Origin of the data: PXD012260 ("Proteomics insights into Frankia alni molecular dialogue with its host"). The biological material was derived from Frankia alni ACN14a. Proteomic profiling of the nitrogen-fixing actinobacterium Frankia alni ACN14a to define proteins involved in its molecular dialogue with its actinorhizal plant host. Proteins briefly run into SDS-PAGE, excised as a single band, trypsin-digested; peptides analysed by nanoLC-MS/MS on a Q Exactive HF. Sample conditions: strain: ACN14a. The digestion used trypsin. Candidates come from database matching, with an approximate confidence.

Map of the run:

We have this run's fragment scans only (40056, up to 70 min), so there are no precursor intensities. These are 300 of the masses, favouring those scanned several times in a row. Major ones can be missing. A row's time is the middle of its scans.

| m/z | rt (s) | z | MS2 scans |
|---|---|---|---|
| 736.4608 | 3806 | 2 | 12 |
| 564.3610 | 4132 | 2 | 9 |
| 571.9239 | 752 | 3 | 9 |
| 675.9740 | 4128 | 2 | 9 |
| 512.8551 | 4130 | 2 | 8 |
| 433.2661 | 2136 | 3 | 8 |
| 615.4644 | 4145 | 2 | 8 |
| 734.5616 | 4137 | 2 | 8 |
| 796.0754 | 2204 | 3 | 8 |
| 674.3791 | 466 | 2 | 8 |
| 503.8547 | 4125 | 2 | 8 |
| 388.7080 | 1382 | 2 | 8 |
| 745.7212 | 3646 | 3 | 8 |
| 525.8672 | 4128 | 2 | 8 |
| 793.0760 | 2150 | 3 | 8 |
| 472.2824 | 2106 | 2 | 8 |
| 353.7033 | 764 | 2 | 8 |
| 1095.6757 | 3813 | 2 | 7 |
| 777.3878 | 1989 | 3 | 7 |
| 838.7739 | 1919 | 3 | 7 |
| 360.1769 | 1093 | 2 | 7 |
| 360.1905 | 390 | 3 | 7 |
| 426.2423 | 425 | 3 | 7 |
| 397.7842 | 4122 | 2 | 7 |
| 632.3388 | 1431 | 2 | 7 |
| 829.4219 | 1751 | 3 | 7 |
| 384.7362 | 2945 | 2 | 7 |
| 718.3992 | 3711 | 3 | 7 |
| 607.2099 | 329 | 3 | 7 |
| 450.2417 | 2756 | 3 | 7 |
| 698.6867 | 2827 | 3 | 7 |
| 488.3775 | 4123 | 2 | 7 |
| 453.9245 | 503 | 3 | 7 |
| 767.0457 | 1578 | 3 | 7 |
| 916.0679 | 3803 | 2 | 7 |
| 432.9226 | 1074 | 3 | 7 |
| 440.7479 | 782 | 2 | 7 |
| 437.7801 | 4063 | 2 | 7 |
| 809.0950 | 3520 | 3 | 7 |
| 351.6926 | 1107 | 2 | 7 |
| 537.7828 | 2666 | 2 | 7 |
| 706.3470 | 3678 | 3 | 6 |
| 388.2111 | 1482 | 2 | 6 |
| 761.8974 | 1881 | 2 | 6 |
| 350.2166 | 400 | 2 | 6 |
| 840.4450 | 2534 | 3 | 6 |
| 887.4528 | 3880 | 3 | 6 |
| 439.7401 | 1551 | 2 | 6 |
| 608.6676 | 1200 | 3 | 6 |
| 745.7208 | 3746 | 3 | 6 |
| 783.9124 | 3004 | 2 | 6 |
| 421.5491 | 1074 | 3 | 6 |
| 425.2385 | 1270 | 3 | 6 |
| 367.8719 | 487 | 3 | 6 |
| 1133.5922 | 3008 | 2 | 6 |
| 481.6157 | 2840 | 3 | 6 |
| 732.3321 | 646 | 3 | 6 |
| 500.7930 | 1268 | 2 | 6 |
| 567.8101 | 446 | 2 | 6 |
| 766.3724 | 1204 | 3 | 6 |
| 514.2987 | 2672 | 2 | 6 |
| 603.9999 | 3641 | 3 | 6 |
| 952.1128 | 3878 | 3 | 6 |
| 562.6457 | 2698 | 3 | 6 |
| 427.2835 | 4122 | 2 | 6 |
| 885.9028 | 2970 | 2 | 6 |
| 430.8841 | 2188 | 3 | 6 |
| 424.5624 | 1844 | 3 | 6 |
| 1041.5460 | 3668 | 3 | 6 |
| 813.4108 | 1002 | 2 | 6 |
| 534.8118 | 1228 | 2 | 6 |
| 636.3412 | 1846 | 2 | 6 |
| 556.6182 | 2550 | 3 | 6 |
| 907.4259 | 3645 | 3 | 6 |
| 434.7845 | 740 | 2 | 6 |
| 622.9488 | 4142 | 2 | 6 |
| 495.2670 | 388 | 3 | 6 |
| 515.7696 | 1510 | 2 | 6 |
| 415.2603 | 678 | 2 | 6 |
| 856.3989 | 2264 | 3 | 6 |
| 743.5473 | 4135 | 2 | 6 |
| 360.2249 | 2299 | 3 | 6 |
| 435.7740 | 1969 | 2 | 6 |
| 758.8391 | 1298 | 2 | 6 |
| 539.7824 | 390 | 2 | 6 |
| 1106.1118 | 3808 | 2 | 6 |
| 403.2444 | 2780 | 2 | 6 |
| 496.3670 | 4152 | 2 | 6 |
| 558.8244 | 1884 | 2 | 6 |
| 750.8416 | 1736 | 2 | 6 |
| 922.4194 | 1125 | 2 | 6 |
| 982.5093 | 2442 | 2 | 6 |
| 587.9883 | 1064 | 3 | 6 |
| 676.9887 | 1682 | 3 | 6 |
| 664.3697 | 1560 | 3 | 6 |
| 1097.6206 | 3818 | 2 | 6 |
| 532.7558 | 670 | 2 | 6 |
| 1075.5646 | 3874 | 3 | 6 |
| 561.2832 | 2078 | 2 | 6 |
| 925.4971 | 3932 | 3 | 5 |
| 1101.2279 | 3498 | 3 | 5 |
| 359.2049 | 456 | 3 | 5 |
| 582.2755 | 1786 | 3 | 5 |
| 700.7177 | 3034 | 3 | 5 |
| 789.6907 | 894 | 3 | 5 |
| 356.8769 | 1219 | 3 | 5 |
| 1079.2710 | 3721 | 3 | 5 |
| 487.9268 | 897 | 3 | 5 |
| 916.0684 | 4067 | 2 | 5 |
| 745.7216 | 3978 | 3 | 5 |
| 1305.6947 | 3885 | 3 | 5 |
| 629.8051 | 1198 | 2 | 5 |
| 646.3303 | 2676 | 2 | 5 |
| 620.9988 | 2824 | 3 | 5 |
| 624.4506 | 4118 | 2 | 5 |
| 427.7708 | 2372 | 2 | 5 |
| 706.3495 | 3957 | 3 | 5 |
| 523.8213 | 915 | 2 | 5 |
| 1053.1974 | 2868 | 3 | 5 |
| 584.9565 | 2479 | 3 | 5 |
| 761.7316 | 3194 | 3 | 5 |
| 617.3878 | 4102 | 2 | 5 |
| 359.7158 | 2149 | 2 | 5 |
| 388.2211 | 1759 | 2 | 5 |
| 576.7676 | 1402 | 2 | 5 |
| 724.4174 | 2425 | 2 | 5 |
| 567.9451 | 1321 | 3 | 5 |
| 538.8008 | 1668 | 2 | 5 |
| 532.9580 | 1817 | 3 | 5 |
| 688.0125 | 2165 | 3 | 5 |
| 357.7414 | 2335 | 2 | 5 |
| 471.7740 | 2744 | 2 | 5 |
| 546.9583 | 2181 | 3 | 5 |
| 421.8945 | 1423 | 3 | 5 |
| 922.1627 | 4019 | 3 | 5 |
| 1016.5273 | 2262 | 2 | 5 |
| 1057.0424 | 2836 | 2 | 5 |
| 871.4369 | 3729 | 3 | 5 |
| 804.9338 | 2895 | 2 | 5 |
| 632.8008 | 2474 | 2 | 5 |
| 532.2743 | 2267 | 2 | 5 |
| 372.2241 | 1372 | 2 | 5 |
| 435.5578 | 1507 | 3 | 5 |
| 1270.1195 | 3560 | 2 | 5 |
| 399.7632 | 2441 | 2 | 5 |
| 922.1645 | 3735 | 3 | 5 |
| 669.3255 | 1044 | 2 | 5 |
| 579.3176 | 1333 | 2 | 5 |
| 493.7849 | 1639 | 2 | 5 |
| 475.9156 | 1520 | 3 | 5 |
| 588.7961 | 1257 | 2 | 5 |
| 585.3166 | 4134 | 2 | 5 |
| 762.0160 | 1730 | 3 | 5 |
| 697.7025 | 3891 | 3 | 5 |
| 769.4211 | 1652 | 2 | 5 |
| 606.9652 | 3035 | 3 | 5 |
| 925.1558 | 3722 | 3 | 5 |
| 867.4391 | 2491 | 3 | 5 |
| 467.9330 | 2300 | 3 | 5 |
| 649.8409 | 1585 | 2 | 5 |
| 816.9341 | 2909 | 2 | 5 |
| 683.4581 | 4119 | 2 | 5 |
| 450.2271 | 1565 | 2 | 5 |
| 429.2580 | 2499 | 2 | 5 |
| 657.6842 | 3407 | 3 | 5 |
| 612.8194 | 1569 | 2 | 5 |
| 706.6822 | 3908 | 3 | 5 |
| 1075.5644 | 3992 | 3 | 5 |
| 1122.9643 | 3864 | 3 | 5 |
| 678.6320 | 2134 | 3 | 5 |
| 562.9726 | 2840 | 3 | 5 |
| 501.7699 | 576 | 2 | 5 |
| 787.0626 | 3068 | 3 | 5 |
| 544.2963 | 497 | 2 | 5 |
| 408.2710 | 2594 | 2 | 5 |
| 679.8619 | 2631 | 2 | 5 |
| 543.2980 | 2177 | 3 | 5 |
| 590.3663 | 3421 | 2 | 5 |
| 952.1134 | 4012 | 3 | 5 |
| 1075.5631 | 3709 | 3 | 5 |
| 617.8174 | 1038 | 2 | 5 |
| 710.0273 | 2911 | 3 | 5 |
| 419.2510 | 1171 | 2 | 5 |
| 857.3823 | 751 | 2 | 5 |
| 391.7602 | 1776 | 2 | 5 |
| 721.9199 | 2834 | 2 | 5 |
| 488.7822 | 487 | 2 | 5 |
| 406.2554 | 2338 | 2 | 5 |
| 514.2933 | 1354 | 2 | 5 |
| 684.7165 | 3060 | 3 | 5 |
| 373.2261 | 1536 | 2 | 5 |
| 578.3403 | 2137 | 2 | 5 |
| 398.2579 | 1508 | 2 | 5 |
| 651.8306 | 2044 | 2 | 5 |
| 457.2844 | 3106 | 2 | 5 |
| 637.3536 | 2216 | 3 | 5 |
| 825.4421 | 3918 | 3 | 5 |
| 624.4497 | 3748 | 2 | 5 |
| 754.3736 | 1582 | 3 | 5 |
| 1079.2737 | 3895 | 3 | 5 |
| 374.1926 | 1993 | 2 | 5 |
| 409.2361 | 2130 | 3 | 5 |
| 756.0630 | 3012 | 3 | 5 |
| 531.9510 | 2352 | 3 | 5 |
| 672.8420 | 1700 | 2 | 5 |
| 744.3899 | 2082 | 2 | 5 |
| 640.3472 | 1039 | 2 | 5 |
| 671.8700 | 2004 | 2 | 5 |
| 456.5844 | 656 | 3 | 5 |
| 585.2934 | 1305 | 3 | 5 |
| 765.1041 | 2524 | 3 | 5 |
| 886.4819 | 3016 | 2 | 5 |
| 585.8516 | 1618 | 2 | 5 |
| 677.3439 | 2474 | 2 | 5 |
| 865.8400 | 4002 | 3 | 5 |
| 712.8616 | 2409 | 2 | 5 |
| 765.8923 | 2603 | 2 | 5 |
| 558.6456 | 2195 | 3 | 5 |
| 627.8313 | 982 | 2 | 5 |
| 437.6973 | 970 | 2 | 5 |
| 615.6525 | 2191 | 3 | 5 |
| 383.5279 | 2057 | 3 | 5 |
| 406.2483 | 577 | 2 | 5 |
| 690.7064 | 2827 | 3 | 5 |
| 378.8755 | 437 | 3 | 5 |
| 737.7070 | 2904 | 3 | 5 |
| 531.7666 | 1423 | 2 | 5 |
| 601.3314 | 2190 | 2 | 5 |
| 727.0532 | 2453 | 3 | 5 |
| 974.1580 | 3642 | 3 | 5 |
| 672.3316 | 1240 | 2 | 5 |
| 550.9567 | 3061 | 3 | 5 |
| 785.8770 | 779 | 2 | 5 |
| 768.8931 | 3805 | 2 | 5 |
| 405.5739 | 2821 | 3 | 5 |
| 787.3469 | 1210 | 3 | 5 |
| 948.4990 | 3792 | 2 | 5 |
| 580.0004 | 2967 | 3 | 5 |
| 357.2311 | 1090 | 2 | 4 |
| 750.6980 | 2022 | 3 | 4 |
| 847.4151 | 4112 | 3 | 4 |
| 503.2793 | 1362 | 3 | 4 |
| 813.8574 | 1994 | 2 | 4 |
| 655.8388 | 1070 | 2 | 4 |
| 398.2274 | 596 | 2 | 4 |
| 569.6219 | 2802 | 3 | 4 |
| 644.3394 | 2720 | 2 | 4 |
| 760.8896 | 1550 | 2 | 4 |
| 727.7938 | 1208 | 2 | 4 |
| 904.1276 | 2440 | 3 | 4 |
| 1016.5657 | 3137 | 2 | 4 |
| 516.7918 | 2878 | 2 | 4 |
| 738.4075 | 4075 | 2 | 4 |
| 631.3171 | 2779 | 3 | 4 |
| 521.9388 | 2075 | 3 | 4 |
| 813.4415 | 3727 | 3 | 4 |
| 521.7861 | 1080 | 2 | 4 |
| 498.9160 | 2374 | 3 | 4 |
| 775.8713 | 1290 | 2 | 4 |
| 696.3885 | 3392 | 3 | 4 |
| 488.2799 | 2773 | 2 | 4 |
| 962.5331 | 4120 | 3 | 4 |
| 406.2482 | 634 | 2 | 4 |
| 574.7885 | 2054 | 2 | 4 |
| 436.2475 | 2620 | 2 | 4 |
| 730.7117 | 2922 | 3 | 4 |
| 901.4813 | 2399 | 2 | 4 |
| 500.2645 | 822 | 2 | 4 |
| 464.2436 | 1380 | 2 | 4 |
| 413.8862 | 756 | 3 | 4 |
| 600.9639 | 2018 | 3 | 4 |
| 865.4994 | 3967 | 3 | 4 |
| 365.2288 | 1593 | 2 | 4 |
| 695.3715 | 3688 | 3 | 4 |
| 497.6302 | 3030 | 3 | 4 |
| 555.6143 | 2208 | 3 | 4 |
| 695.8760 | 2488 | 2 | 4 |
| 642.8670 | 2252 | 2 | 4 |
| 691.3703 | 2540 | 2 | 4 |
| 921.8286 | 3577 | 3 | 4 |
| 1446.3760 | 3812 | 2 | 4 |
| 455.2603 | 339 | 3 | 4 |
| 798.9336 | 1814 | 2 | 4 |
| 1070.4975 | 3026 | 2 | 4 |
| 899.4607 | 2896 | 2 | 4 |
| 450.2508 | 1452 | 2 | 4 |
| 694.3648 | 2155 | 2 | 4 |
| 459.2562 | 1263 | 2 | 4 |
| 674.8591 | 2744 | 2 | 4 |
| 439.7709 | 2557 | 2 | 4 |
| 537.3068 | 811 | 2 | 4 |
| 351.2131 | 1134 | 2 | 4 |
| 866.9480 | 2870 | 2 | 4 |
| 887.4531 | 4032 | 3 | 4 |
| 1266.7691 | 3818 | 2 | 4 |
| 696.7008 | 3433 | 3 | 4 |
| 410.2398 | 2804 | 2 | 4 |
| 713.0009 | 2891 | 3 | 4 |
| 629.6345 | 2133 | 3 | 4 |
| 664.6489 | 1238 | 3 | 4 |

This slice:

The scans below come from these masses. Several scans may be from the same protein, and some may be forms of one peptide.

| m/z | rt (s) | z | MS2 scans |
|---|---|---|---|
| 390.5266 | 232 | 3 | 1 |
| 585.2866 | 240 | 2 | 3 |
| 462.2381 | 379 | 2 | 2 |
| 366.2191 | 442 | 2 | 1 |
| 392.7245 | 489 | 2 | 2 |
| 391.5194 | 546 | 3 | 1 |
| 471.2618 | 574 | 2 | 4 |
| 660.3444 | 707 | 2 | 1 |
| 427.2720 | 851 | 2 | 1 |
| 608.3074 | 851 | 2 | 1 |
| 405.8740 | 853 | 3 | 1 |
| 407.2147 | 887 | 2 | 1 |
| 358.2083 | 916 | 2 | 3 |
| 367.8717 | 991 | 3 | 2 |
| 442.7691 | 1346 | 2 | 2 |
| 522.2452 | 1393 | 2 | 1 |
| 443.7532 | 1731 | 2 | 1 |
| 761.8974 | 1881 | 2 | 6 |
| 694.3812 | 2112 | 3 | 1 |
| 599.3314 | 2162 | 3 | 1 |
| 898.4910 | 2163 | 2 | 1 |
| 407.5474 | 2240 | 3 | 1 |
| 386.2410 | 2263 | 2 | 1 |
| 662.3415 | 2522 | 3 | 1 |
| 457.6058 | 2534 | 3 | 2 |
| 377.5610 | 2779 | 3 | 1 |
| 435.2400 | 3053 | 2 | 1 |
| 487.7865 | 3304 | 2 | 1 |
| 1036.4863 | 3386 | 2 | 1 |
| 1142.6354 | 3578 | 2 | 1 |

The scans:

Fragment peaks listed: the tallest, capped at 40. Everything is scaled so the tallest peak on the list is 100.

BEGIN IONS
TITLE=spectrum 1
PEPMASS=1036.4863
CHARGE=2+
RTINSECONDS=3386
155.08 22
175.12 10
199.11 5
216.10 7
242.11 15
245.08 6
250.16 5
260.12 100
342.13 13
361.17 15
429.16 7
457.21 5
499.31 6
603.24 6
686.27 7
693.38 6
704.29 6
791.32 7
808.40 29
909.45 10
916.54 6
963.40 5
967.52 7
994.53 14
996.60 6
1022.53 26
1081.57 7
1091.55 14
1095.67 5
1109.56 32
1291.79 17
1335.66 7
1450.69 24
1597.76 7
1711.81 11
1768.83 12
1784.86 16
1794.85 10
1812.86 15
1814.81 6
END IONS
Ion assignments: 260.12: y3 +PGS, 361.17: y4 +T, 693.38: b5, 808.40: b6 +D, 909.45: b7 +T, 1022.53: b8 +I, 1109.56: b9 +S, 1335.66: b11 +PE, 1450.69: b12 +D, 1597.76: b13 +F, 1711.81: b14 +N, 1812.86: b15 +T, 242.11: y3-H2O, 457.21: y5-H2O, 1091.55: b9-H2O, 1794.85: b15-H2O, 994.53: a8, 1081.57: a9, 1784.86: a15, 155.08: int PG, 199.11: int TP, 216.10: int NT, 245.08: int ED, 342.13: int PED, 429.16: int SPED, 603.24: int PEDFN, 704.29: int PEDFNT
Best candidate: FREFLDTISPEDFNTPGS
Confidence: 0.99

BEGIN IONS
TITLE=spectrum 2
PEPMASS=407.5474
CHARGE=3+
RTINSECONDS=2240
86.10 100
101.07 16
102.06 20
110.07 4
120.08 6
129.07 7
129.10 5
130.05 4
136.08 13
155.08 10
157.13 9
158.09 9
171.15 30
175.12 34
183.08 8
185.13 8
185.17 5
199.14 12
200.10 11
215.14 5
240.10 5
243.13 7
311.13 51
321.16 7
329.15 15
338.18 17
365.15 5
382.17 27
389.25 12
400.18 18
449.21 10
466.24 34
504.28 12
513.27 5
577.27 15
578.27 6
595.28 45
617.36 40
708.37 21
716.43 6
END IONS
Ion assignments: 175.12: y1 +R, 338.18: y2 +Y, 466.24: y3 +Q, 595.28: y4 +E, 708.37: y5 +L, 329.15: b3 +EAQ, 400.18: b4 +A, 513.27: b5 +L, 158.09: y1-NH3, 321.16: y2-NH3, 449.21: y3-NH3, 577.27: y4-H2O, 183.08: b2-H2O, 311.13: b3-H2O, 382.17: b4-H2O, 102.06: a1, 157.13: int AL-CO, 185.13: int AL, 200.10: int AQ, 215.14: int LE-CO, 243.13: int LE, 86.10: imm(L/I), 101.07: imm(Q), 136.08: imm(Y)
Best candidate: EAQALLEQYR
Confidence: 0.99

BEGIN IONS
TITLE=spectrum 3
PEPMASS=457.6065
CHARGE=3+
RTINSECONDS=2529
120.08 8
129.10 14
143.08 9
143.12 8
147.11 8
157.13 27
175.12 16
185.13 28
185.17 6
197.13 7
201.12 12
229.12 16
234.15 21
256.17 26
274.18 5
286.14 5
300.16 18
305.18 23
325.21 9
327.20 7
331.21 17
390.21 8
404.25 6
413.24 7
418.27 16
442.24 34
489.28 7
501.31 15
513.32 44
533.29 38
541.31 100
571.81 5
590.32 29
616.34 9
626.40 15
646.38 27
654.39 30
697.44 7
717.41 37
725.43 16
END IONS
Ion assignments: 147.11: y1 +K, 234.15: y2 +S, 305.18: y3 +A, 418.27: y4 +L, 533.29: y5 +D, 646.38: y6 +I, 717.41: y7 +A, 442.24: b4, 541.31: b5 +V, 654.39: b6 +I, 725.43: b7 +A, 129.10: y1-H2O, 201.12: y4-NH3²⁺, 513.32: a5, 697.44: a7, 157.13: int IA-CO, 185.13: int IA, 229.12: int EV, 256.17: int VGV, 286.14: int EVG, 300.16: int AID, 413.24: int IAID
Best candidate: REVGVIAIDLASK
Confidence: 0.99

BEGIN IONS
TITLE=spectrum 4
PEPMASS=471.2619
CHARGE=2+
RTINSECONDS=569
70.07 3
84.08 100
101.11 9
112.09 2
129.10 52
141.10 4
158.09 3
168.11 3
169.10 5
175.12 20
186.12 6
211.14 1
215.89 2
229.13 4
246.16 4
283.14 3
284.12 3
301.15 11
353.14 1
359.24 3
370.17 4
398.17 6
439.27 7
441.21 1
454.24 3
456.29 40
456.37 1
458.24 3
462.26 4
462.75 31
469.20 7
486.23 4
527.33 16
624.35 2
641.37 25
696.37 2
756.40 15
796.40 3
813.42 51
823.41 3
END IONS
Ion assignments: 175.12: y1 +R, 246.16: y2 +A, 359.24: y3 +L, 456.29: y4 +P, 527.33: y5 +A, 641.37: y6 +N, 756.40: y7 +D, 813.42: y8 +G, 186.12: b2 +KG, 301.15: b3 +D, 486.23: b5 +NA, 696.37: b7 +PL, 158.09: y1-NH3, 229.13: y2-NH3, 439.27: y4-NH3, 624.35: y6-NH3, 796.40: y8-NH3, 168.11: b2-H2O, 169.10: b2-NH3, 283.14: b3-H2O, 284.12: b3-NH3, 398.17: b4-NH3, 469.20: b5-NH3, 101.11: a1, 458.24: a5, 462.26: precursor-H2O²⁺, 462.75: precursor-NH3²⁺, 211.14: int PL, 70.07: imm(P), 84.08: imm(K-NH3), 112.09: imm(R-NH3)
Best candidate: KGDNAPLAR
Confidence: 0.99

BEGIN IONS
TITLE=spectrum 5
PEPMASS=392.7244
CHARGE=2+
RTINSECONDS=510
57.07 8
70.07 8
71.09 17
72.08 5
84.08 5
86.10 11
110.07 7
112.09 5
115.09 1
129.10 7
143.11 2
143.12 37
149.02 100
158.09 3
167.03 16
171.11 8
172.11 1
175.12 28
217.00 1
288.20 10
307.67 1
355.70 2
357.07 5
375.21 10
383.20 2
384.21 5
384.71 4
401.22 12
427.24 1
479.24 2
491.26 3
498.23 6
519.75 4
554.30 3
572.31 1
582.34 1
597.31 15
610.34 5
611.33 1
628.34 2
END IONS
Ion assignments: no assignments
Best candidate: no reliable match

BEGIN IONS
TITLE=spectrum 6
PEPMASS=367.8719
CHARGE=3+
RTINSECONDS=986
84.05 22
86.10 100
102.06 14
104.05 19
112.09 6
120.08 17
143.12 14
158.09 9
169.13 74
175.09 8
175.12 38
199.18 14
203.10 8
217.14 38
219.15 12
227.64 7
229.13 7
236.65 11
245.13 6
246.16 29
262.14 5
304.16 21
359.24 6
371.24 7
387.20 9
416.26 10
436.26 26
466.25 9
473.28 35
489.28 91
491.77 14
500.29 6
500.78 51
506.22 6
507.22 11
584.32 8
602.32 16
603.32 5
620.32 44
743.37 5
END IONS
Ion assignments: 175.12: y1 +R, 246.16: y2 +A, 359.24: y3 +I, 416.26: y4 +G, 473.28: y5 +G, 602.32: y6 +E, 436.26: y8²⁺ +RI, 500.78: y9²⁺ +E, 387.20: b3 +TER, 500.29: b4 +I, 743.37: b7 +EGG, 158.09: y1-NH3, 229.13: y2-NH3, 584.32: y6-H2O, 491.77: y9-H2O²⁺, 203.10: a2, 84.05: imm(E-H2O), 86.10: imm(L/I), 102.06: imm(E), 112.09: imm(R-NH3)
Best candidate: TERIEGGIAR
Confidence: 0.99

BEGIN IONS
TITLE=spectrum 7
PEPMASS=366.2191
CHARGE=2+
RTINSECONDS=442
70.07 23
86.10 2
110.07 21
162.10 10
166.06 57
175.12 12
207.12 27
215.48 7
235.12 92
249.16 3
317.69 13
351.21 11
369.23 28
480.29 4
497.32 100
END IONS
Ion assignments: no assignments
Best candidate: none found

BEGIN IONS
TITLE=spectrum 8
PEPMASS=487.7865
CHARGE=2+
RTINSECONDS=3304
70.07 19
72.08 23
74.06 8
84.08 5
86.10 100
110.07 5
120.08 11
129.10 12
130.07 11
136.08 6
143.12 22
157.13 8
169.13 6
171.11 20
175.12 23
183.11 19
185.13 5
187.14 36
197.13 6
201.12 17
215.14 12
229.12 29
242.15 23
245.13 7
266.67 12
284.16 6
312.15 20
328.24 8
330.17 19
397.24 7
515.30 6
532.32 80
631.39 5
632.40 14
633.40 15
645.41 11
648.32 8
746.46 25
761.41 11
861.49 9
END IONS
Ion assignments: 175.12: y1 +R, 532.32: y4 +PFL, 266.67: y4²⁺, 645.41: y5 +L, 746.46: y6 +T, 861.49: y7 +D, 229.12: b2 +LD, 330.17: b3 +T, 515.30: y4-NH3, 312.15: b3-H2O, 201.12: a2, 187.14: int TL-CO, 197.13: int TL-H2O, 215.14: int TL, 245.13: int PF, 70.07: imm(P), 74.06: imm(T), 86.10: imm(L/I), 120.08: imm(F)
Best candidate: LDTLPFLR
Confidence: 0.99

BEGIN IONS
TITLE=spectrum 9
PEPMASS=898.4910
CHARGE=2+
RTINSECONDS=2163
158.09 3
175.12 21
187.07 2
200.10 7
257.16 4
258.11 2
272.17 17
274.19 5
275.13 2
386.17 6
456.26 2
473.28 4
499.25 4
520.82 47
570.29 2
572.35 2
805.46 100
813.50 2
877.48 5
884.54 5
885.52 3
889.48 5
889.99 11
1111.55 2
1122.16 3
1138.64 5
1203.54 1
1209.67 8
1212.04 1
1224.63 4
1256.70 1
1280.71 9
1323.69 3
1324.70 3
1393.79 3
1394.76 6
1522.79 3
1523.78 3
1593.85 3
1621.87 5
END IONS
Ion assignments: 175.12: y1 +R, 274.19: y2 +V, 473.28: y4 +AQ, 572.35: y5 +V, 813.50: y7 +QI, 884.54: y8 +A, 520.82: y9²⁺ +R, 805.46: y15²⁺, 187.07: b2 +AD, 258.11: b3 +A, 386.17: b4 +Q, 499.25: b5 +L, 570.29: b6 +A, 1111.55: b11, 1224.63: b12 +I, 1323.69: b13 +V, 1522.79: b15 +AQ, 1621.87: b16 +V, 158.09: y1-NH3, 257.16: y2-NH3, 456.26: y4-NH3, 1138.64: y10-NH3, 1209.67: y11-NH3, 1280.71: y12-NH3, 1393.79: y13-NH3, 889.48: precursor-H2O²⁺, 889.99: precursor-NH3²⁺, 200.10: int AQ, 1324.70: b13 13C
Best candidate: ADAQLAADRAQIVAQVR
Confidence: 0.99

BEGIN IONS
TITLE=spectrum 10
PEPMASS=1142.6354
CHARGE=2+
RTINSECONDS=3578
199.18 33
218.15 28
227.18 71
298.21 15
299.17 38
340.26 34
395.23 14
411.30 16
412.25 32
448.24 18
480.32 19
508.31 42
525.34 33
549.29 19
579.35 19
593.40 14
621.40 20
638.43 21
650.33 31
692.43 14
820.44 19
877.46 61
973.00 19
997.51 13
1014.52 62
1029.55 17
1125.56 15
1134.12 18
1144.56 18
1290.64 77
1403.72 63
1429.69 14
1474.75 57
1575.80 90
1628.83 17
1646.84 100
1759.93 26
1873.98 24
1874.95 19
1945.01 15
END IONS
Ion assignments: 218.15: y2 +AK, 448.24: y4 +TE, 549.29: y5 +T, 650.33: y6 +T, 820.44: y8 +GI, 877.46: y9 +G, 1014.52: y10 +H, 1290.64: y12 +FE, 1403.72: y13 +L, 1474.75: y14 +A, 1575.80: y15 +T, 1646.84: y16 +A, 1759.93: y17 +L, 1873.98: y18 +N, 1945.01: y19 +A, 973.00: y19²⁺, 1029.55: y20²⁺ +L, 227.18: b2 +LL, 340.26: b3 +L, 411.30: b4 +A, 525.34: b5 +N, 1125.56: y11-H2O, 1628.83: y16-H2O, 508.31: b5-NH3, 621.40: b6-NH3, 692.43: b7-NH3, 199.18: a2, 1134.12: precursor-NH3²⁺, 298.21: int LLA, 299.17: int LAN, 412.25: int LLAN
Best candidate: LLLANLATALFEHGGITTTEAK
Confidence: 0.99

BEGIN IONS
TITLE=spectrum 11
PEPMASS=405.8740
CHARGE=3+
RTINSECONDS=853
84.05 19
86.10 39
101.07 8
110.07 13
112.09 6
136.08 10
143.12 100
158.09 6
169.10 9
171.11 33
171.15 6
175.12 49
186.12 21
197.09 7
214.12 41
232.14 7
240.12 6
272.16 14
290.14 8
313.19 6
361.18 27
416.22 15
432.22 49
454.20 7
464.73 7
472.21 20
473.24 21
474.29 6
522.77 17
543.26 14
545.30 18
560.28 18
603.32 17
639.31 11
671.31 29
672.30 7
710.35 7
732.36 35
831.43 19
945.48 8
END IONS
Ion assignments: 175.12: y1 +R, 290.14: y2 +D, 361.18: y3 +A, 432.22: y4 +A, 545.30: y5 +L, 472.21: b4, 543.26: b5 +A, 671.31: b6 +Q, 158.09: y1-NH3, 454.20: b4-H2O, 313.19: int AQL, 84.05: imm(E-H2O), 86.10: imm(L/I), 101.07: imm(Q), 112.09: imm(R-NH3)
Best candidate: ERADAQLAADR
Confidence: 0.99

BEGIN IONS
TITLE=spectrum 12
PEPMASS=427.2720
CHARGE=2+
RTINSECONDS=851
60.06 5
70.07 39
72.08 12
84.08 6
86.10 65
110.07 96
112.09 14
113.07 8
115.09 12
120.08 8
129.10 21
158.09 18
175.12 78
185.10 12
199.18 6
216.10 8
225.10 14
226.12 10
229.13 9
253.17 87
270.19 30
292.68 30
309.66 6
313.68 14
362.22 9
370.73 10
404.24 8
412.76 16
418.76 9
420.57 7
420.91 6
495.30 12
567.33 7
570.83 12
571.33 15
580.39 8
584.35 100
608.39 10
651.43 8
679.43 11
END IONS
Ion assignments: 175.12: y1 +R, 584.35: y5, 292.68: y5²⁺, 370.73: y6²⁺ +R, 270.19: b2 +IR, 495.30: b4 +PQ, 608.39: b5 +I, 679.43: b6 +A, 158.09: y1-NH3, 229.13: y2-NH3, 567.33: y5-NH3, 362.22: y6-NH3²⁺, 253.17: b2-NH3, 580.39: a5, 651.43: a6, 418.76: precursor-NH3²⁺, 226.12: int PQ, 70.07: imm(P), 86.10: imm(L/I), 112.09: imm(R-NH3)
Best candidate: IRPQIAR
Confidence: 0.65
Close rivals: LRPQLAR [0.35]

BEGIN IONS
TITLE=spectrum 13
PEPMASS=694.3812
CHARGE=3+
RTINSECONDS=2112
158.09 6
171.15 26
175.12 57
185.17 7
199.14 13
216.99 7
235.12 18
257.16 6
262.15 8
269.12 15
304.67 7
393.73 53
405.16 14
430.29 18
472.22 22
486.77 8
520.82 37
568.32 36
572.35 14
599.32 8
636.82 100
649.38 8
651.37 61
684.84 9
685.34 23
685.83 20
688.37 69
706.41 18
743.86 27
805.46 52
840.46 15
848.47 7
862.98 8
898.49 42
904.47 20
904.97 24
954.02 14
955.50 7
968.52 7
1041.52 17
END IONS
Against scan 9, the neutral mass is about 285.15 Da heavier. Shared peaks include that scan's y1, y5, y9²⁺ and y15²⁺. Shifted by that mass: scan 9's b2 to 472.22 (b4 here).
Ion assignments: 175.12: y1 +R, 572.35: y5, 520.82: y9²⁺, 649.38: y12²⁺ +AAD, 805.46: y15²⁺ +AQL, 862.98: y16²⁺ +D, 898.49: y17²⁺ +A, 651.37: y18³⁺ +R, 472.22: b4, 1041.52: b10, 840.46: b16²⁺, 904.47: b17²⁺ +Q, 954.02: b18²⁺ +V, 158.09: y1-NH3, 257.16: y2-NH3, 269.12: b2-NH3, 688.37: precursor-H2O³⁺
Best candidate: ERADAQLAADRAQIVAQVR
Confidence: 0.99

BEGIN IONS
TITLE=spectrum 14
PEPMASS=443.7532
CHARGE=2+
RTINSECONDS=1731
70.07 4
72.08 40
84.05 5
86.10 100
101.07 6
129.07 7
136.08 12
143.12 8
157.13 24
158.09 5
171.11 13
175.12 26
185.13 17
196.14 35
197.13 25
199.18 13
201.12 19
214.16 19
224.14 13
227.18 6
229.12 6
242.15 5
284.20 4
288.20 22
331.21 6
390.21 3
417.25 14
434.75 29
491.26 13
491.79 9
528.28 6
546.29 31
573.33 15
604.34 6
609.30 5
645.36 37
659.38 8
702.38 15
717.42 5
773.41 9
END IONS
Ion assignments: 175.12: y1 +R, 288.20: y2 +L, 417.25: y3 +E, 546.29: y4 +E, 645.36: y5 +V, 242.15: b2 +QI, 158.09: y1-NH3, 528.28: y4-H2O, 224.14: b2-H2O, 101.07: a1, 214.16: a2, 434.75: precursor-H2O²⁺, 201.12: int VE-CO, 229.12: int VE, 72.08: imm(V), 84.05: imm(E-H2O), 86.10: imm(L/I)
Best candidate: QIVEELR
Confidence: 0.99
Another precursor seems to contribute: VALITGGTR, 2+, precursor 444.27. Ions: 171.11: b2, 284.20: b3, 390.21: y4, 491.26: y5, 604.34: y6, 717.42: y7

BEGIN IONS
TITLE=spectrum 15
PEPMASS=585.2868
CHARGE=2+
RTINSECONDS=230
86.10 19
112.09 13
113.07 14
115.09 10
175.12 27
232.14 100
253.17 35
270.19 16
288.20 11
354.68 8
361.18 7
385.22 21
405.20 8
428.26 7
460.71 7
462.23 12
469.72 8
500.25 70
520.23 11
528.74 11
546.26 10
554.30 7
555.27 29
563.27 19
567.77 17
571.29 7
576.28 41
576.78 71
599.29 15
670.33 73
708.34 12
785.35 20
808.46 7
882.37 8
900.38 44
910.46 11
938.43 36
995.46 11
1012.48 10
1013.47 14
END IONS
Ion assignments: 175.12: y1 +R, 232.14: y2 +G, 361.18: y3 +E, 462.23: y4 +T, 599.29: y5 +H, 670.33: y6 +A, 785.35: y7 +D, 900.38: y8 +D, 528.74: y9²⁺ +R, 270.19: b2 +IR, 385.22: b3 +D, 500.25: b4 +D, 571.29: b5 +A, 708.34: b6 +H, 354.68: b6²⁺, 405.20: b7²⁺ +T, 938.43: b8 +E, 469.72: b8²⁺, 995.46: b9 +G, 882.37: y8-H2O, 520.23: y9-NH3²⁺, 253.17: b2-NH3, 460.71: b8-H2O²⁺, 576.28: precursor-H2O²⁺, 576.78: precursor-NH3²⁺, 86.10: imm(L/I), 112.09: imm(R-NH3)
Best candidate: IRDDAHTEGR
Confidence: 0.99

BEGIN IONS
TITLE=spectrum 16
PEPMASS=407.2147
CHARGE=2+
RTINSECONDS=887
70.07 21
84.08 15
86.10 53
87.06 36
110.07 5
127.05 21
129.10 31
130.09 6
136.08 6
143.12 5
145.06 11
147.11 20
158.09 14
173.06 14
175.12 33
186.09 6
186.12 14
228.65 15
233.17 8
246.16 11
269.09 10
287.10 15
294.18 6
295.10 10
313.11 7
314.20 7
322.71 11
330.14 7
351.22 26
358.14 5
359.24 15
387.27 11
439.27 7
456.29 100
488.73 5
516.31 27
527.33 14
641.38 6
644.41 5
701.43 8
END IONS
Against scan 4, the neutral mass is about 128.09 Da lighter. The peaks in common include that scan's y1, y2, y3, y4, y5 and y6. Moved by the same mass: scan 4's b3 to 173.06 (b2 here), b5 to 358.14 (b4 here).
Ion assignments: 175.12: y1 +R, 246.16: y2 +A, 359.24: y3 +L, 456.29: y4 +P, 228.65: y4²⁺, 527.33: y5 +A, 641.38: y6 +N, 173.06: b2 +GD, 287.10: b3 +N, 358.14: b4 +A, 158.09: y1-NH3, 439.27: y4-NH3, 269.09: b3-H2O, 145.06: a2, 330.14: a4, 186.09: int NA, 70.07: imm(P), 86.10: imm(L/I), 87.06: imm(N)
Best candidate: GDNAPLAR
Confidence: 0.99
Another precursor seems to contribute: LGKEVIR, 2+, precursor 407.76. Ions: 387.27: y3, 516.31: y4, 644.41: y5, 701.43: y6

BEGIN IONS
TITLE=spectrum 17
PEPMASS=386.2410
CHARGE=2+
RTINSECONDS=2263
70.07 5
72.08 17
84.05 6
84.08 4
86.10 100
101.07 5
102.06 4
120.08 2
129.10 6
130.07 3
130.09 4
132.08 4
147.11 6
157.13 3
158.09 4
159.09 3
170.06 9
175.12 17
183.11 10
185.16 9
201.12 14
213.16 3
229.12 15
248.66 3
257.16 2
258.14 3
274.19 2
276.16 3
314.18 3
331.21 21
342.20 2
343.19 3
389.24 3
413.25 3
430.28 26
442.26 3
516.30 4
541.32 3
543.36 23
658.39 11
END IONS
Ion assignments: 175.12: y1 +R, 274.19: y2 +V, 331.21: y3 +G, 430.28: y4 +V, 543.36: y5 +I, 658.39: y6 +D, 229.12: b2 +LD, 342.20: b3 +I, 158.09: y1-NH3, 257.16: y2-NH3, 314.18: y3-NH3, 413.25: y4-NH3, 201.12: a2, 185.16: int IV-CO, 213.16: int IV, 72.08: imm(V), 86.10: imm(L/I)
Best candidate: LDIVGVR
Confidence: 0.99

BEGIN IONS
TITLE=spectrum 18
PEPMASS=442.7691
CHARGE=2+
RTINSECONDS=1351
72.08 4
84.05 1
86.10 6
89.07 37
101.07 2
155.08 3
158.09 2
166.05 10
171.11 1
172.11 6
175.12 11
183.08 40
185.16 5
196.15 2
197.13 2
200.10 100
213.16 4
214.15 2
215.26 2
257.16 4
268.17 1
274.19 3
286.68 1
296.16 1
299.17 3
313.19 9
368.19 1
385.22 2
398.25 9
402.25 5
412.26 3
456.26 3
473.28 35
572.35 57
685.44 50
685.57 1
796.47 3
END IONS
Compared with scan 9, this peptide measures about 911.44 Da lighter. The peaks in common include that scan's y1, y2, y4 and y5. Moved by the same mass: that scan's b11 to 200.10 (b2 here), b12 to 313.19 (b3 here), b13 to 412.26 (b4 here).
Ion assignments: 175.12: y1 +R, 274.19: y2 +V, 402.25: y3 +Q, 473.28: y4 +A, 572.35: y5 +V, 286.68: y5²⁺, 685.44: y6 +I, 200.10: b2 +AQ, 313.19: b3 +I, 412.26: b4 +V, 158.09: y1-NH3, 257.16: y2-NH3, 385.22: y3-NH3, 456.26: y4-NH3, 796.47: y7-NH3, 183.08: b2-NH3, 296.16: b3-NH3, 172.11: a2, 171.11: int VA, 185.16: int IV-CO, 213.16: int IV, 299.17: int VAQ, 72.08: imm(V), 84.05: imm(Q-NH3), 86.10: imm(L/I), 101.07: imm(Q)
Best candidate: AQIVAQVR
Confidence: 0.99

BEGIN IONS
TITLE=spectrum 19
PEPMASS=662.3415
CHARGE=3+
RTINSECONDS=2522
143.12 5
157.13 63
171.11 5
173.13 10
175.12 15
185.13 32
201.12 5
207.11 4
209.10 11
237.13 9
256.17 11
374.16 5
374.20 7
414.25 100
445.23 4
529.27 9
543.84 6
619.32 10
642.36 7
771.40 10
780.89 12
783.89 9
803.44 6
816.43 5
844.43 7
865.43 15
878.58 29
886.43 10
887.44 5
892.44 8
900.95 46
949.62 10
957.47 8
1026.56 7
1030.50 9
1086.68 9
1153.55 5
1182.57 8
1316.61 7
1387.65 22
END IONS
Ion assignments: 175.12: y1 +R, 414.25: y4 +PAA, 529.27: y5 +D, 642.36: y6 +L, 771.40: y7 +E, 886.43: y8 +D, 957.47: y9 +A, 1182.57: y11 +PQ, 783.89: y14²⁺ +LRD, 865.43: y15²⁺ +Y, 900.95: y16²⁺ +A, 185.13: b2 +AI, 256.17: b3 +A, 803.44: b7, 892.44: y16-NH3²⁺, 157.13: a2
Best candidate: AIAYLRDPQADELDPAAR
Confidence: 0.99

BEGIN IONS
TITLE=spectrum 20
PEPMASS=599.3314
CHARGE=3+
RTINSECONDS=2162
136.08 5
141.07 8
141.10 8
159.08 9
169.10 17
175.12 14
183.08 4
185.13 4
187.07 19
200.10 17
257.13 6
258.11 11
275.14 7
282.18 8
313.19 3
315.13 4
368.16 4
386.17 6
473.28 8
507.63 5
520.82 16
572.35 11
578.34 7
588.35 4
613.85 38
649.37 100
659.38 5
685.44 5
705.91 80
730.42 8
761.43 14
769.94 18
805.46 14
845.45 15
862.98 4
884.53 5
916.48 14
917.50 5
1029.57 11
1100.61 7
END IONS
Same neutral mass as scan 9, at another charge and at about the same time. The peaks in common include scan 9's b3, b4, y1, y4, y5, y8, y9²⁺ and y15²⁺.
Ion assignments: 175.12: y1 +R, 473.28: y4 +AQV, 572.35: y5 +V, 685.44: y6 +I, 884.53: y8 +AQ, 520.82: y9²⁺ +R, 578.34: y10²⁺ +D, 613.85: y11²⁺ +A, 649.37: y12²⁺ +A, 705.91: y13²⁺ +L, 769.94: y14²⁺ +Q, 805.46: y15²⁺ +A, 862.98: y16²⁺ +D, 187.07: b2 +AD, 258.11: b3 +A, 386.17: b4 +Q, 761.43: y14-NH3²⁺, 368.16: b4-H2O, 159.08: a2, 185.13: int LA, 200.10: int AQ, 313.19: int AQL, 315.13: int DAQ
Best candidate: ADAQLAADRAQIVAQVR
Confidence: 0.99

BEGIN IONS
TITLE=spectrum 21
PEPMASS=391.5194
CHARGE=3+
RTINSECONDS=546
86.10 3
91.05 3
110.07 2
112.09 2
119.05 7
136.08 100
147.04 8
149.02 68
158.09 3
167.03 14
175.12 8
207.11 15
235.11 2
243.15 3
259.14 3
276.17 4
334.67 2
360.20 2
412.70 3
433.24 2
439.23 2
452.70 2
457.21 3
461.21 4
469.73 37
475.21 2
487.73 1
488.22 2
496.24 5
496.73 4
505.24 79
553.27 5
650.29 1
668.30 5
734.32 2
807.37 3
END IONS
Ion assignments: 175.12: y1 +R, 276.17: y2 +T, 439.23: y3 +Y, 496.24: y4 +G, 553.27: y5 +G, 668.30: y6 +D, 412.70: y7²⁺ +R, 469.73: y8²⁺ +N, 235.11: b2 +YA, 505.24: b4 +NR, 734.32: b7 +DGG, 158.09: y1-NH3, 259.14: y2-NH3, 650.29: y6-H2O, 807.37: y7-NH3, 461.21: y8-NH3²⁺, 496.73: y9-NH3²⁺, 488.22: b4-NH3, 207.11: a2, 457.21: int ANRD, 112.09: imm(R-NH3), 136.08: imm(Y)
Best candidate: YANRDGGYTR
Confidence: 0.99

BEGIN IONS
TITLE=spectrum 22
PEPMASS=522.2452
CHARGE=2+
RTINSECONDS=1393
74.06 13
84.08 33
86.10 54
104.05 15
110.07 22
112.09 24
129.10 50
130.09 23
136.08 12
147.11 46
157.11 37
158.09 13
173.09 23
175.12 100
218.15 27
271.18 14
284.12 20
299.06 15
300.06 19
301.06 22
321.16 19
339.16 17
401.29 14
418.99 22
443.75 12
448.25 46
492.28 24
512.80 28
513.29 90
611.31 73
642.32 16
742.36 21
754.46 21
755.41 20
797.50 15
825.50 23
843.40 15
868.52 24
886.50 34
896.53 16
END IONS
Ion assignments: 175.12: y1 +R, 448.25: y4 +SSV, 611.31: y5 +Y, 742.36: y6 +M, 843.40: y7 +T, 157.11: y1-H2O, 158.09: y1-NH3, 284.12: b3-H2O, 173.09: a2, 74.06: imm(T), 104.05: imm(M), 112.09: imm(R-NH3), 136.08: imm(Y)
Best candidate: EATMYSSVR
Confidence: 0.99
Another precursor seems to contribute: RPTASELLR, 2+, precursor 521.80. Ions: 401.29: y3, 642.32: b6, 755.41: b7, 886.50: y8

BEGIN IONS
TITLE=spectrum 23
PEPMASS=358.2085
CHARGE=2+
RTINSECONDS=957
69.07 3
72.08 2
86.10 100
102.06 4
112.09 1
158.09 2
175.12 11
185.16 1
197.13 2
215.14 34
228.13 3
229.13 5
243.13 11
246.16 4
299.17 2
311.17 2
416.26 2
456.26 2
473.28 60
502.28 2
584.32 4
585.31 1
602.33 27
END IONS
Relative to scan 6, this peptide measures about 386.19 Da lighter. The peaks in common include that scan's y1, y2, y4, y5 and y6.
Ion assignments: 175.12: y1 +R, 246.16: y2 +A, 416.26: y4 +GI, 473.28: y5 +G, 602.33: y6 +E, 243.13: b2 +IE, 158.09: y1-NH3, 229.13: y2-NH3, 456.26: y5-NH3, 584.32: y6-H2O, 215.14: a2, 228.13: int GGI, 299.17: int GGIA, 86.10: imm(L/I), 102.06: imm(E), 112.09: imm(R-NH3)
Best candidate: IEGGIAR
Confidence: 0.99

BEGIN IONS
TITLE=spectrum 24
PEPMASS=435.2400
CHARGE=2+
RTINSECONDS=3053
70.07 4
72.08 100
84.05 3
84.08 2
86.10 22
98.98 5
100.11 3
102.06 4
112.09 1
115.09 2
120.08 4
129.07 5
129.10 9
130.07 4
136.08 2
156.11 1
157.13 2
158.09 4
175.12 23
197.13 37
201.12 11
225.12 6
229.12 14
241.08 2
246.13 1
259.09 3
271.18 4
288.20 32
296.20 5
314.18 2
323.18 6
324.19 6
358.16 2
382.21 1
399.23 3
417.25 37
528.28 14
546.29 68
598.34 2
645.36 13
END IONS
Against scan 14, the neutral mass is about 17.03 Da lighter. Shared peaks include that scan's y1, y2, y3, y4 and y5. Shifted by that mass: scan 14's b2 to 225.12.
Ion assignments: 175.12: y1 +R, 288.20: y2 +L, 417.25: y3 +E, 546.29: y4 +E, 645.36: y5 +V, 323.18: y5²⁺, 225.12: b2 +[Gln->pyro-Glu]-QI, 324.19: b3 +V, 158.09: y1-NH3, 271.18: y2-NH3, 399.23: y3-H2O, 528.28: y4-H2O, 314.18: y5-H2O²⁺, 84.05: a1, 197.13: a2, 296.20: a3, 201.12: int VE-CO, 229.12: int VE, 241.08: int EE-H2O, 259.09: int EE, 358.16: int VEE, 72.08: imm(V), 86.10: imm(L/I), 102.06: imm(E), 112.09: imm(R-NH3)
Best candidate: [Gln->pyro-Glu]-QIVEELR
Confidence: 0.99

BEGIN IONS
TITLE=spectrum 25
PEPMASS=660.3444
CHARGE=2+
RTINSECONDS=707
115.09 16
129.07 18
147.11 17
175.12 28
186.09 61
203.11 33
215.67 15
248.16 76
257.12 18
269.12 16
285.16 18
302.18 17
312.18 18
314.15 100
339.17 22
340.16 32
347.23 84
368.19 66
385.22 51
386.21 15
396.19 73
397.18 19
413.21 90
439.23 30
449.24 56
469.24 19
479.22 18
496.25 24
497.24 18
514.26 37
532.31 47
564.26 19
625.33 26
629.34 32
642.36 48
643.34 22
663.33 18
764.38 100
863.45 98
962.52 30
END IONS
Ion assignments: 175.12: y1 +R, 312.18: y2 +H, 449.24: y3 +H, 564.26: y4 +D, 663.33: y5 +V, 764.38: y6 +T, 863.45: y7 +V, 962.52: y8 +V, 257.12: b4, 340.16: b5-H2O, 439.23: b6-H2O, 115.09: a2, 186.09: int AGG
Best candidate: AAGGTVVTVDHHR
Confidence: 0.99

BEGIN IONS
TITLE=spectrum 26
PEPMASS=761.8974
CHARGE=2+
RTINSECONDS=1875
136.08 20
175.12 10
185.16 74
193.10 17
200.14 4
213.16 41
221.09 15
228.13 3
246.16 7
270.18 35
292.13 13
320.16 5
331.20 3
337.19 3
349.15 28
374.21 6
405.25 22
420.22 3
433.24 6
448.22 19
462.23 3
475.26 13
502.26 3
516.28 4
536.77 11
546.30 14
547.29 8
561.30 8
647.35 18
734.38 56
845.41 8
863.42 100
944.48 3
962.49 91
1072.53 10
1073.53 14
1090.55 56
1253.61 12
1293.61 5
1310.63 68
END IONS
Ion assignments: 175.12: y1 +R, 246.16: y2 +A, 374.21: y3 +Q, 475.26: y4 +T, 546.30: y5 +A, 647.35: y6 +T, 734.38: y7 +S, 863.42: y8 +E, 962.49: y9 +V, 1090.55: y10 +Q, 1253.61: y11 +Y, 1310.63: y12 +G, 213.16: b2 +IV, 270.18: b3 +G, 433.24: b4 +Y, 561.30: b5 +Q, 845.41: y8-H2O, 944.48: y9-H2O, 1072.53: y10-H2O, 1073.53: y10-NH3, 536.77: y10-H2O²⁺, 1293.61: y12-NH3, 185.16: a2, 405.25: a4, 193.10: int GY-CO, 200.14: int QV-CO, 221.09: int GY, 228.13: int QV, 292.13: int YQ, 320.16: int VGY, 349.15: int GYQ, 448.22: int VGYQ, 136.08: imm(Y)
Best candidate: IVGYQVESTATQAR
Confidence: 0.99

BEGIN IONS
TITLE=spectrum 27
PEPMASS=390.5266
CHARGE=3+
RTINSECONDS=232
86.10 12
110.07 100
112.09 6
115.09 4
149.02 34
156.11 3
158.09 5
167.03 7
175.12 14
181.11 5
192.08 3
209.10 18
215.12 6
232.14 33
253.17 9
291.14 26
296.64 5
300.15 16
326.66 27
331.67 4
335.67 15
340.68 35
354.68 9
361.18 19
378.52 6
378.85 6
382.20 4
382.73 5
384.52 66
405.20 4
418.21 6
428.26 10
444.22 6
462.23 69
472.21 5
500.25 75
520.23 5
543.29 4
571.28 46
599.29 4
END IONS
Same neutral mass as scan 15, in a different charge state and at about the same time. The peaks in common include that scan's b5, b6²⁺, b7²⁺, y1, y2, y3, y4 and y5.
Ion assignments: 175.12: y1 +R, 232.14: y2 +G, 361.18: y3 +E, 462.23: y4 +T, 599.29: y5 +H, 300.15: y5²⁺, 335.67: y6²⁺ +A, 500.25: b4, 571.28: b5 +A, 354.68: b6²⁺ +H, 405.20: b7²⁺ +T, 158.09: y1-NH3, 215.12: y2-NH3, 444.22: y4-H2O, 291.14: y5-H2O²⁺, 326.66: y6-H2O²⁺, 520.23: y9-NH3²⁺, 253.17: b2-NH3, 543.29: a5, 384.52: precursor-H2O³⁺, 181.11: int AH-CO, 209.10: int AH, 86.10: imm(L/I), 110.07: imm(H), 112.09: imm(R-NH3)
Best candidate: IRDDAHTEGR
Confidence: 0.99

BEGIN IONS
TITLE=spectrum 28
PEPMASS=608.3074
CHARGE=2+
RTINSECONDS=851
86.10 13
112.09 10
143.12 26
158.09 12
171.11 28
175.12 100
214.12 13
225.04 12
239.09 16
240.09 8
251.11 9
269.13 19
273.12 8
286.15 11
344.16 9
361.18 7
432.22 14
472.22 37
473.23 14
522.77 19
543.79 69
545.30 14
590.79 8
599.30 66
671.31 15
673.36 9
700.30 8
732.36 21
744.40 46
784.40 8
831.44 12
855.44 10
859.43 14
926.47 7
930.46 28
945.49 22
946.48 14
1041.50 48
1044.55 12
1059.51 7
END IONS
Same neutral mass as scan 11, at another charge and at about the same time. Recurring here: that scan's b4, b6, y1, y3, y4 and y5.
Ion assignments: 175.12: y1 +R, 361.18: y3 +AD, 432.22: y4 +A, 545.30: y5 +L, 673.36: y6 +Q, 744.40: y7 +A, 859.43: y8 +D, 930.46: y9 +A, 543.79: y10²⁺ +R, 286.15: b2 +ER, 472.22: b4 +AD, 671.31: b6 +AQ, 784.40: b7 +L, 855.44: b8 +A, 926.47: b9 +A, 1041.50: b10 +D, 158.09: y1-NH3, 273.12: y2-NH3, 344.16: y3-NH3, 269.13: b2-NH3, 599.30: precursor-H2O²⁺, 86.10: imm(L/I), 112.09: imm(R-NH3)
Best candidate: ERADAQLAADR
Confidence: 0.99

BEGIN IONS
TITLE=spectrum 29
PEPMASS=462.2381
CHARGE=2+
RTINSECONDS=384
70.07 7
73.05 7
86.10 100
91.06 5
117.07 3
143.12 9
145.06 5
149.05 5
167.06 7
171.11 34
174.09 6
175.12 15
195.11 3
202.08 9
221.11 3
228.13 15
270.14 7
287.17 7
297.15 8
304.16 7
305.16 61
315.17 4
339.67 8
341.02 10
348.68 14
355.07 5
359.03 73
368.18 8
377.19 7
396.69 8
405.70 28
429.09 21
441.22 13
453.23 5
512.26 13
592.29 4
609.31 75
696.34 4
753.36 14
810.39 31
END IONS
Ion assignments: 175.12: y1 +R, 304.16: y2 +E, 441.22: y3 +H, 512.26: y4 +A, 609.31: y5 +P, 305.16: y5²⁺, 696.34: y6 +S, 348.68: y6²⁺, 753.36: y7 +G, 377.19: y7²⁺, 810.39: y8 +G, 405.70: y8²⁺, 171.11: b2 +LG, 228.13: b3 +G, 315.17: b4 +S, 592.29: y5-NH3, 339.67: y6-H2O²⁺, 368.18: y7-H2O²⁺, 396.69: y8-H2O²⁺, 297.15: b4-H2O, 143.12: a2, 287.17: a4, 453.23: precursor-H2O²⁺, 117.07: int GS-CO, 145.06: int GS, 202.08: int GGS, 70.07: imm(P), 86.10: imm(L/I)
Best candidate: LGGSPAHER
Confidence: 0.99

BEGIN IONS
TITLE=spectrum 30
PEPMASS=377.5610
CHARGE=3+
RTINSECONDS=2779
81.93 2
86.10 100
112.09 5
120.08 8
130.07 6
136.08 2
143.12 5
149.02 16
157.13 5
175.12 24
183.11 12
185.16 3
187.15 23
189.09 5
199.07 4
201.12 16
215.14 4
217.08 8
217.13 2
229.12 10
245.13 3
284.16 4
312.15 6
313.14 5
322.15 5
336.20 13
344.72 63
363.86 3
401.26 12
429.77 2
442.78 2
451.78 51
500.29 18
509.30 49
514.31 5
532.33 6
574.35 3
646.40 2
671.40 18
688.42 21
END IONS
Relative to scan 8, the neutral mass is about 156.10 Da heavier. Shared peaks include that scan's b2 and y1. Shifted by that mass, divided by the ion's charge: scan 8's y4 to 688.42 (y5 here), y4²⁺ to 344.72 (y5²⁺ here).
Ion assignments: 175.12: y1 +R, 688.42: y5, 344.72: y5²⁺, 401.26: y6²⁺ +L, 451.78: y7²⁺ +T, 509.30: y8²⁺ +D, 229.12: b2 +LD, 574.35: y4-NH3, 671.40: y5-NH3, 336.20: y5-NH3²⁺, 442.78: y7-H2O²⁺, 500.29: y8-H2O²⁺, 312.15: b3-H2O, 201.12: a2, 187.15: int TL-CO, 189.09: int DT-CO, 199.07: int DT-H2O, 215.14: int TL, 217.08: int DT, 217.13: int PF-CO, 245.13: int PF, 514.31: int PFLR, 86.10: imm(L/I), 112.09: imm(R-NH3), 120.08: imm(F)
Best candidate: LDTLPFLRR
Confidence: 0.99

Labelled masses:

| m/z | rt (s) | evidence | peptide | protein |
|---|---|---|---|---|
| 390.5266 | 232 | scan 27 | IRDDAHTEGR | atpF |
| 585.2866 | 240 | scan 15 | IRDDAHTEGR | atpF |
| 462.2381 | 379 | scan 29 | LGGSPAHER | rplQ |
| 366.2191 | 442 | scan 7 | unknown | - |
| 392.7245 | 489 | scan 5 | unknown | - |
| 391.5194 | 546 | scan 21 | YANRDGGYTR | rplQ |
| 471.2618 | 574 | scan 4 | KGDNAPLAR | rplQ |
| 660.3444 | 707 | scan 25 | AAGGTVVTVDHHR | Secreted protein (Q0RUN4) |
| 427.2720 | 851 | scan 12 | IRPQIAR (I or L uncertain) | atpF |
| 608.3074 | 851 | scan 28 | ERADAQLAADR | atpF |
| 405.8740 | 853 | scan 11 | ERADAQLAADR | atpF |
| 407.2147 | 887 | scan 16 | GDNAPLAR | rplQ |
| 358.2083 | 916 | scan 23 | IEGGIAR | atpF |
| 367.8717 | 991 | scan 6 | TERIEGGIAR | atpF |
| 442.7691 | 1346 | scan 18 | AQIVAQVR | atpF |
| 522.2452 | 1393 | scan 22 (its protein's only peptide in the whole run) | EATMYSSVR | PadR family transcriptional regulator (Q0RMN0) (rests on one peptide) |
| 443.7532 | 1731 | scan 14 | QIVEELR | atpF |
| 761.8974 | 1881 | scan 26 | IVGYQVESTATQAR | atpF |
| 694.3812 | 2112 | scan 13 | ERADAQLAADRAQIVAQVR | atpF |
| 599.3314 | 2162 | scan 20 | ADAQLAADRAQIVAQVR | atpF |
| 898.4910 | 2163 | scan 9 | ADAQLAADRAQIVAQVR | atpF |
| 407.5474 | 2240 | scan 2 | EAQALLEQYR | atpF |
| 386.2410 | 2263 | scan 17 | LDIVGVR | BFN domain-containing protein (Q0RNG6) |
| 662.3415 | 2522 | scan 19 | AIAYLRDPQADELDPAAR | Tetratrico peptide repeat group 5 domain-containing protein (Q0RFB6) |
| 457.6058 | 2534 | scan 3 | REVGVIAIDLASK | atpF |
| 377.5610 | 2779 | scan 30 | LDTLPFLRR | Secreted protein (Q0RUN4) |
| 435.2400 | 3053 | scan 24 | [Gln->pyro-Glu]-QIVEELR | atpF |
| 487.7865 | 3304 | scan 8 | LDTLPFLR | Secreted protein (Q0RUN4) |
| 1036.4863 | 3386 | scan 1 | FREFLDTISPEDFNTPGS | BFN domain-containing protein (Q0RNG6) |
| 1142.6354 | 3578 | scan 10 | LLLANLATALFEHGGITTTEAK | rplQ |

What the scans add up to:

- Scans 1 and 17: 2 peptides of BFN domain-containing protein (FRAAL2273, Q0RNG6). These scans cover residues 4-10 and 144-161 of its 161 residues.
- Scans 2, 3, 6, 9, 11, 12, 13, 14, 15, 18, 20, 23, 24, 26, 27 and 28: 12 peptides of ATP synthase subunit b (atpF, Q0RDB0). These scans cover residues 47-53, 59-68, 75-84, 97-113 and 125-170 of its 198 residues.
- Scans 4, 10, 16, 21 and 29: 5 peptides of Large ribosomal subunit protein bL17 (rplQ, Q0RRP2). These scans cover residues 10-40, 87-96 and 104-112 of its 204 residues.
- Scans 8, 25 and 30: 3 peptides of Secreted protein (FRAAL0022, Q0RUN4). These scans cover residues 57-69 and 93-101 of its 205 residues.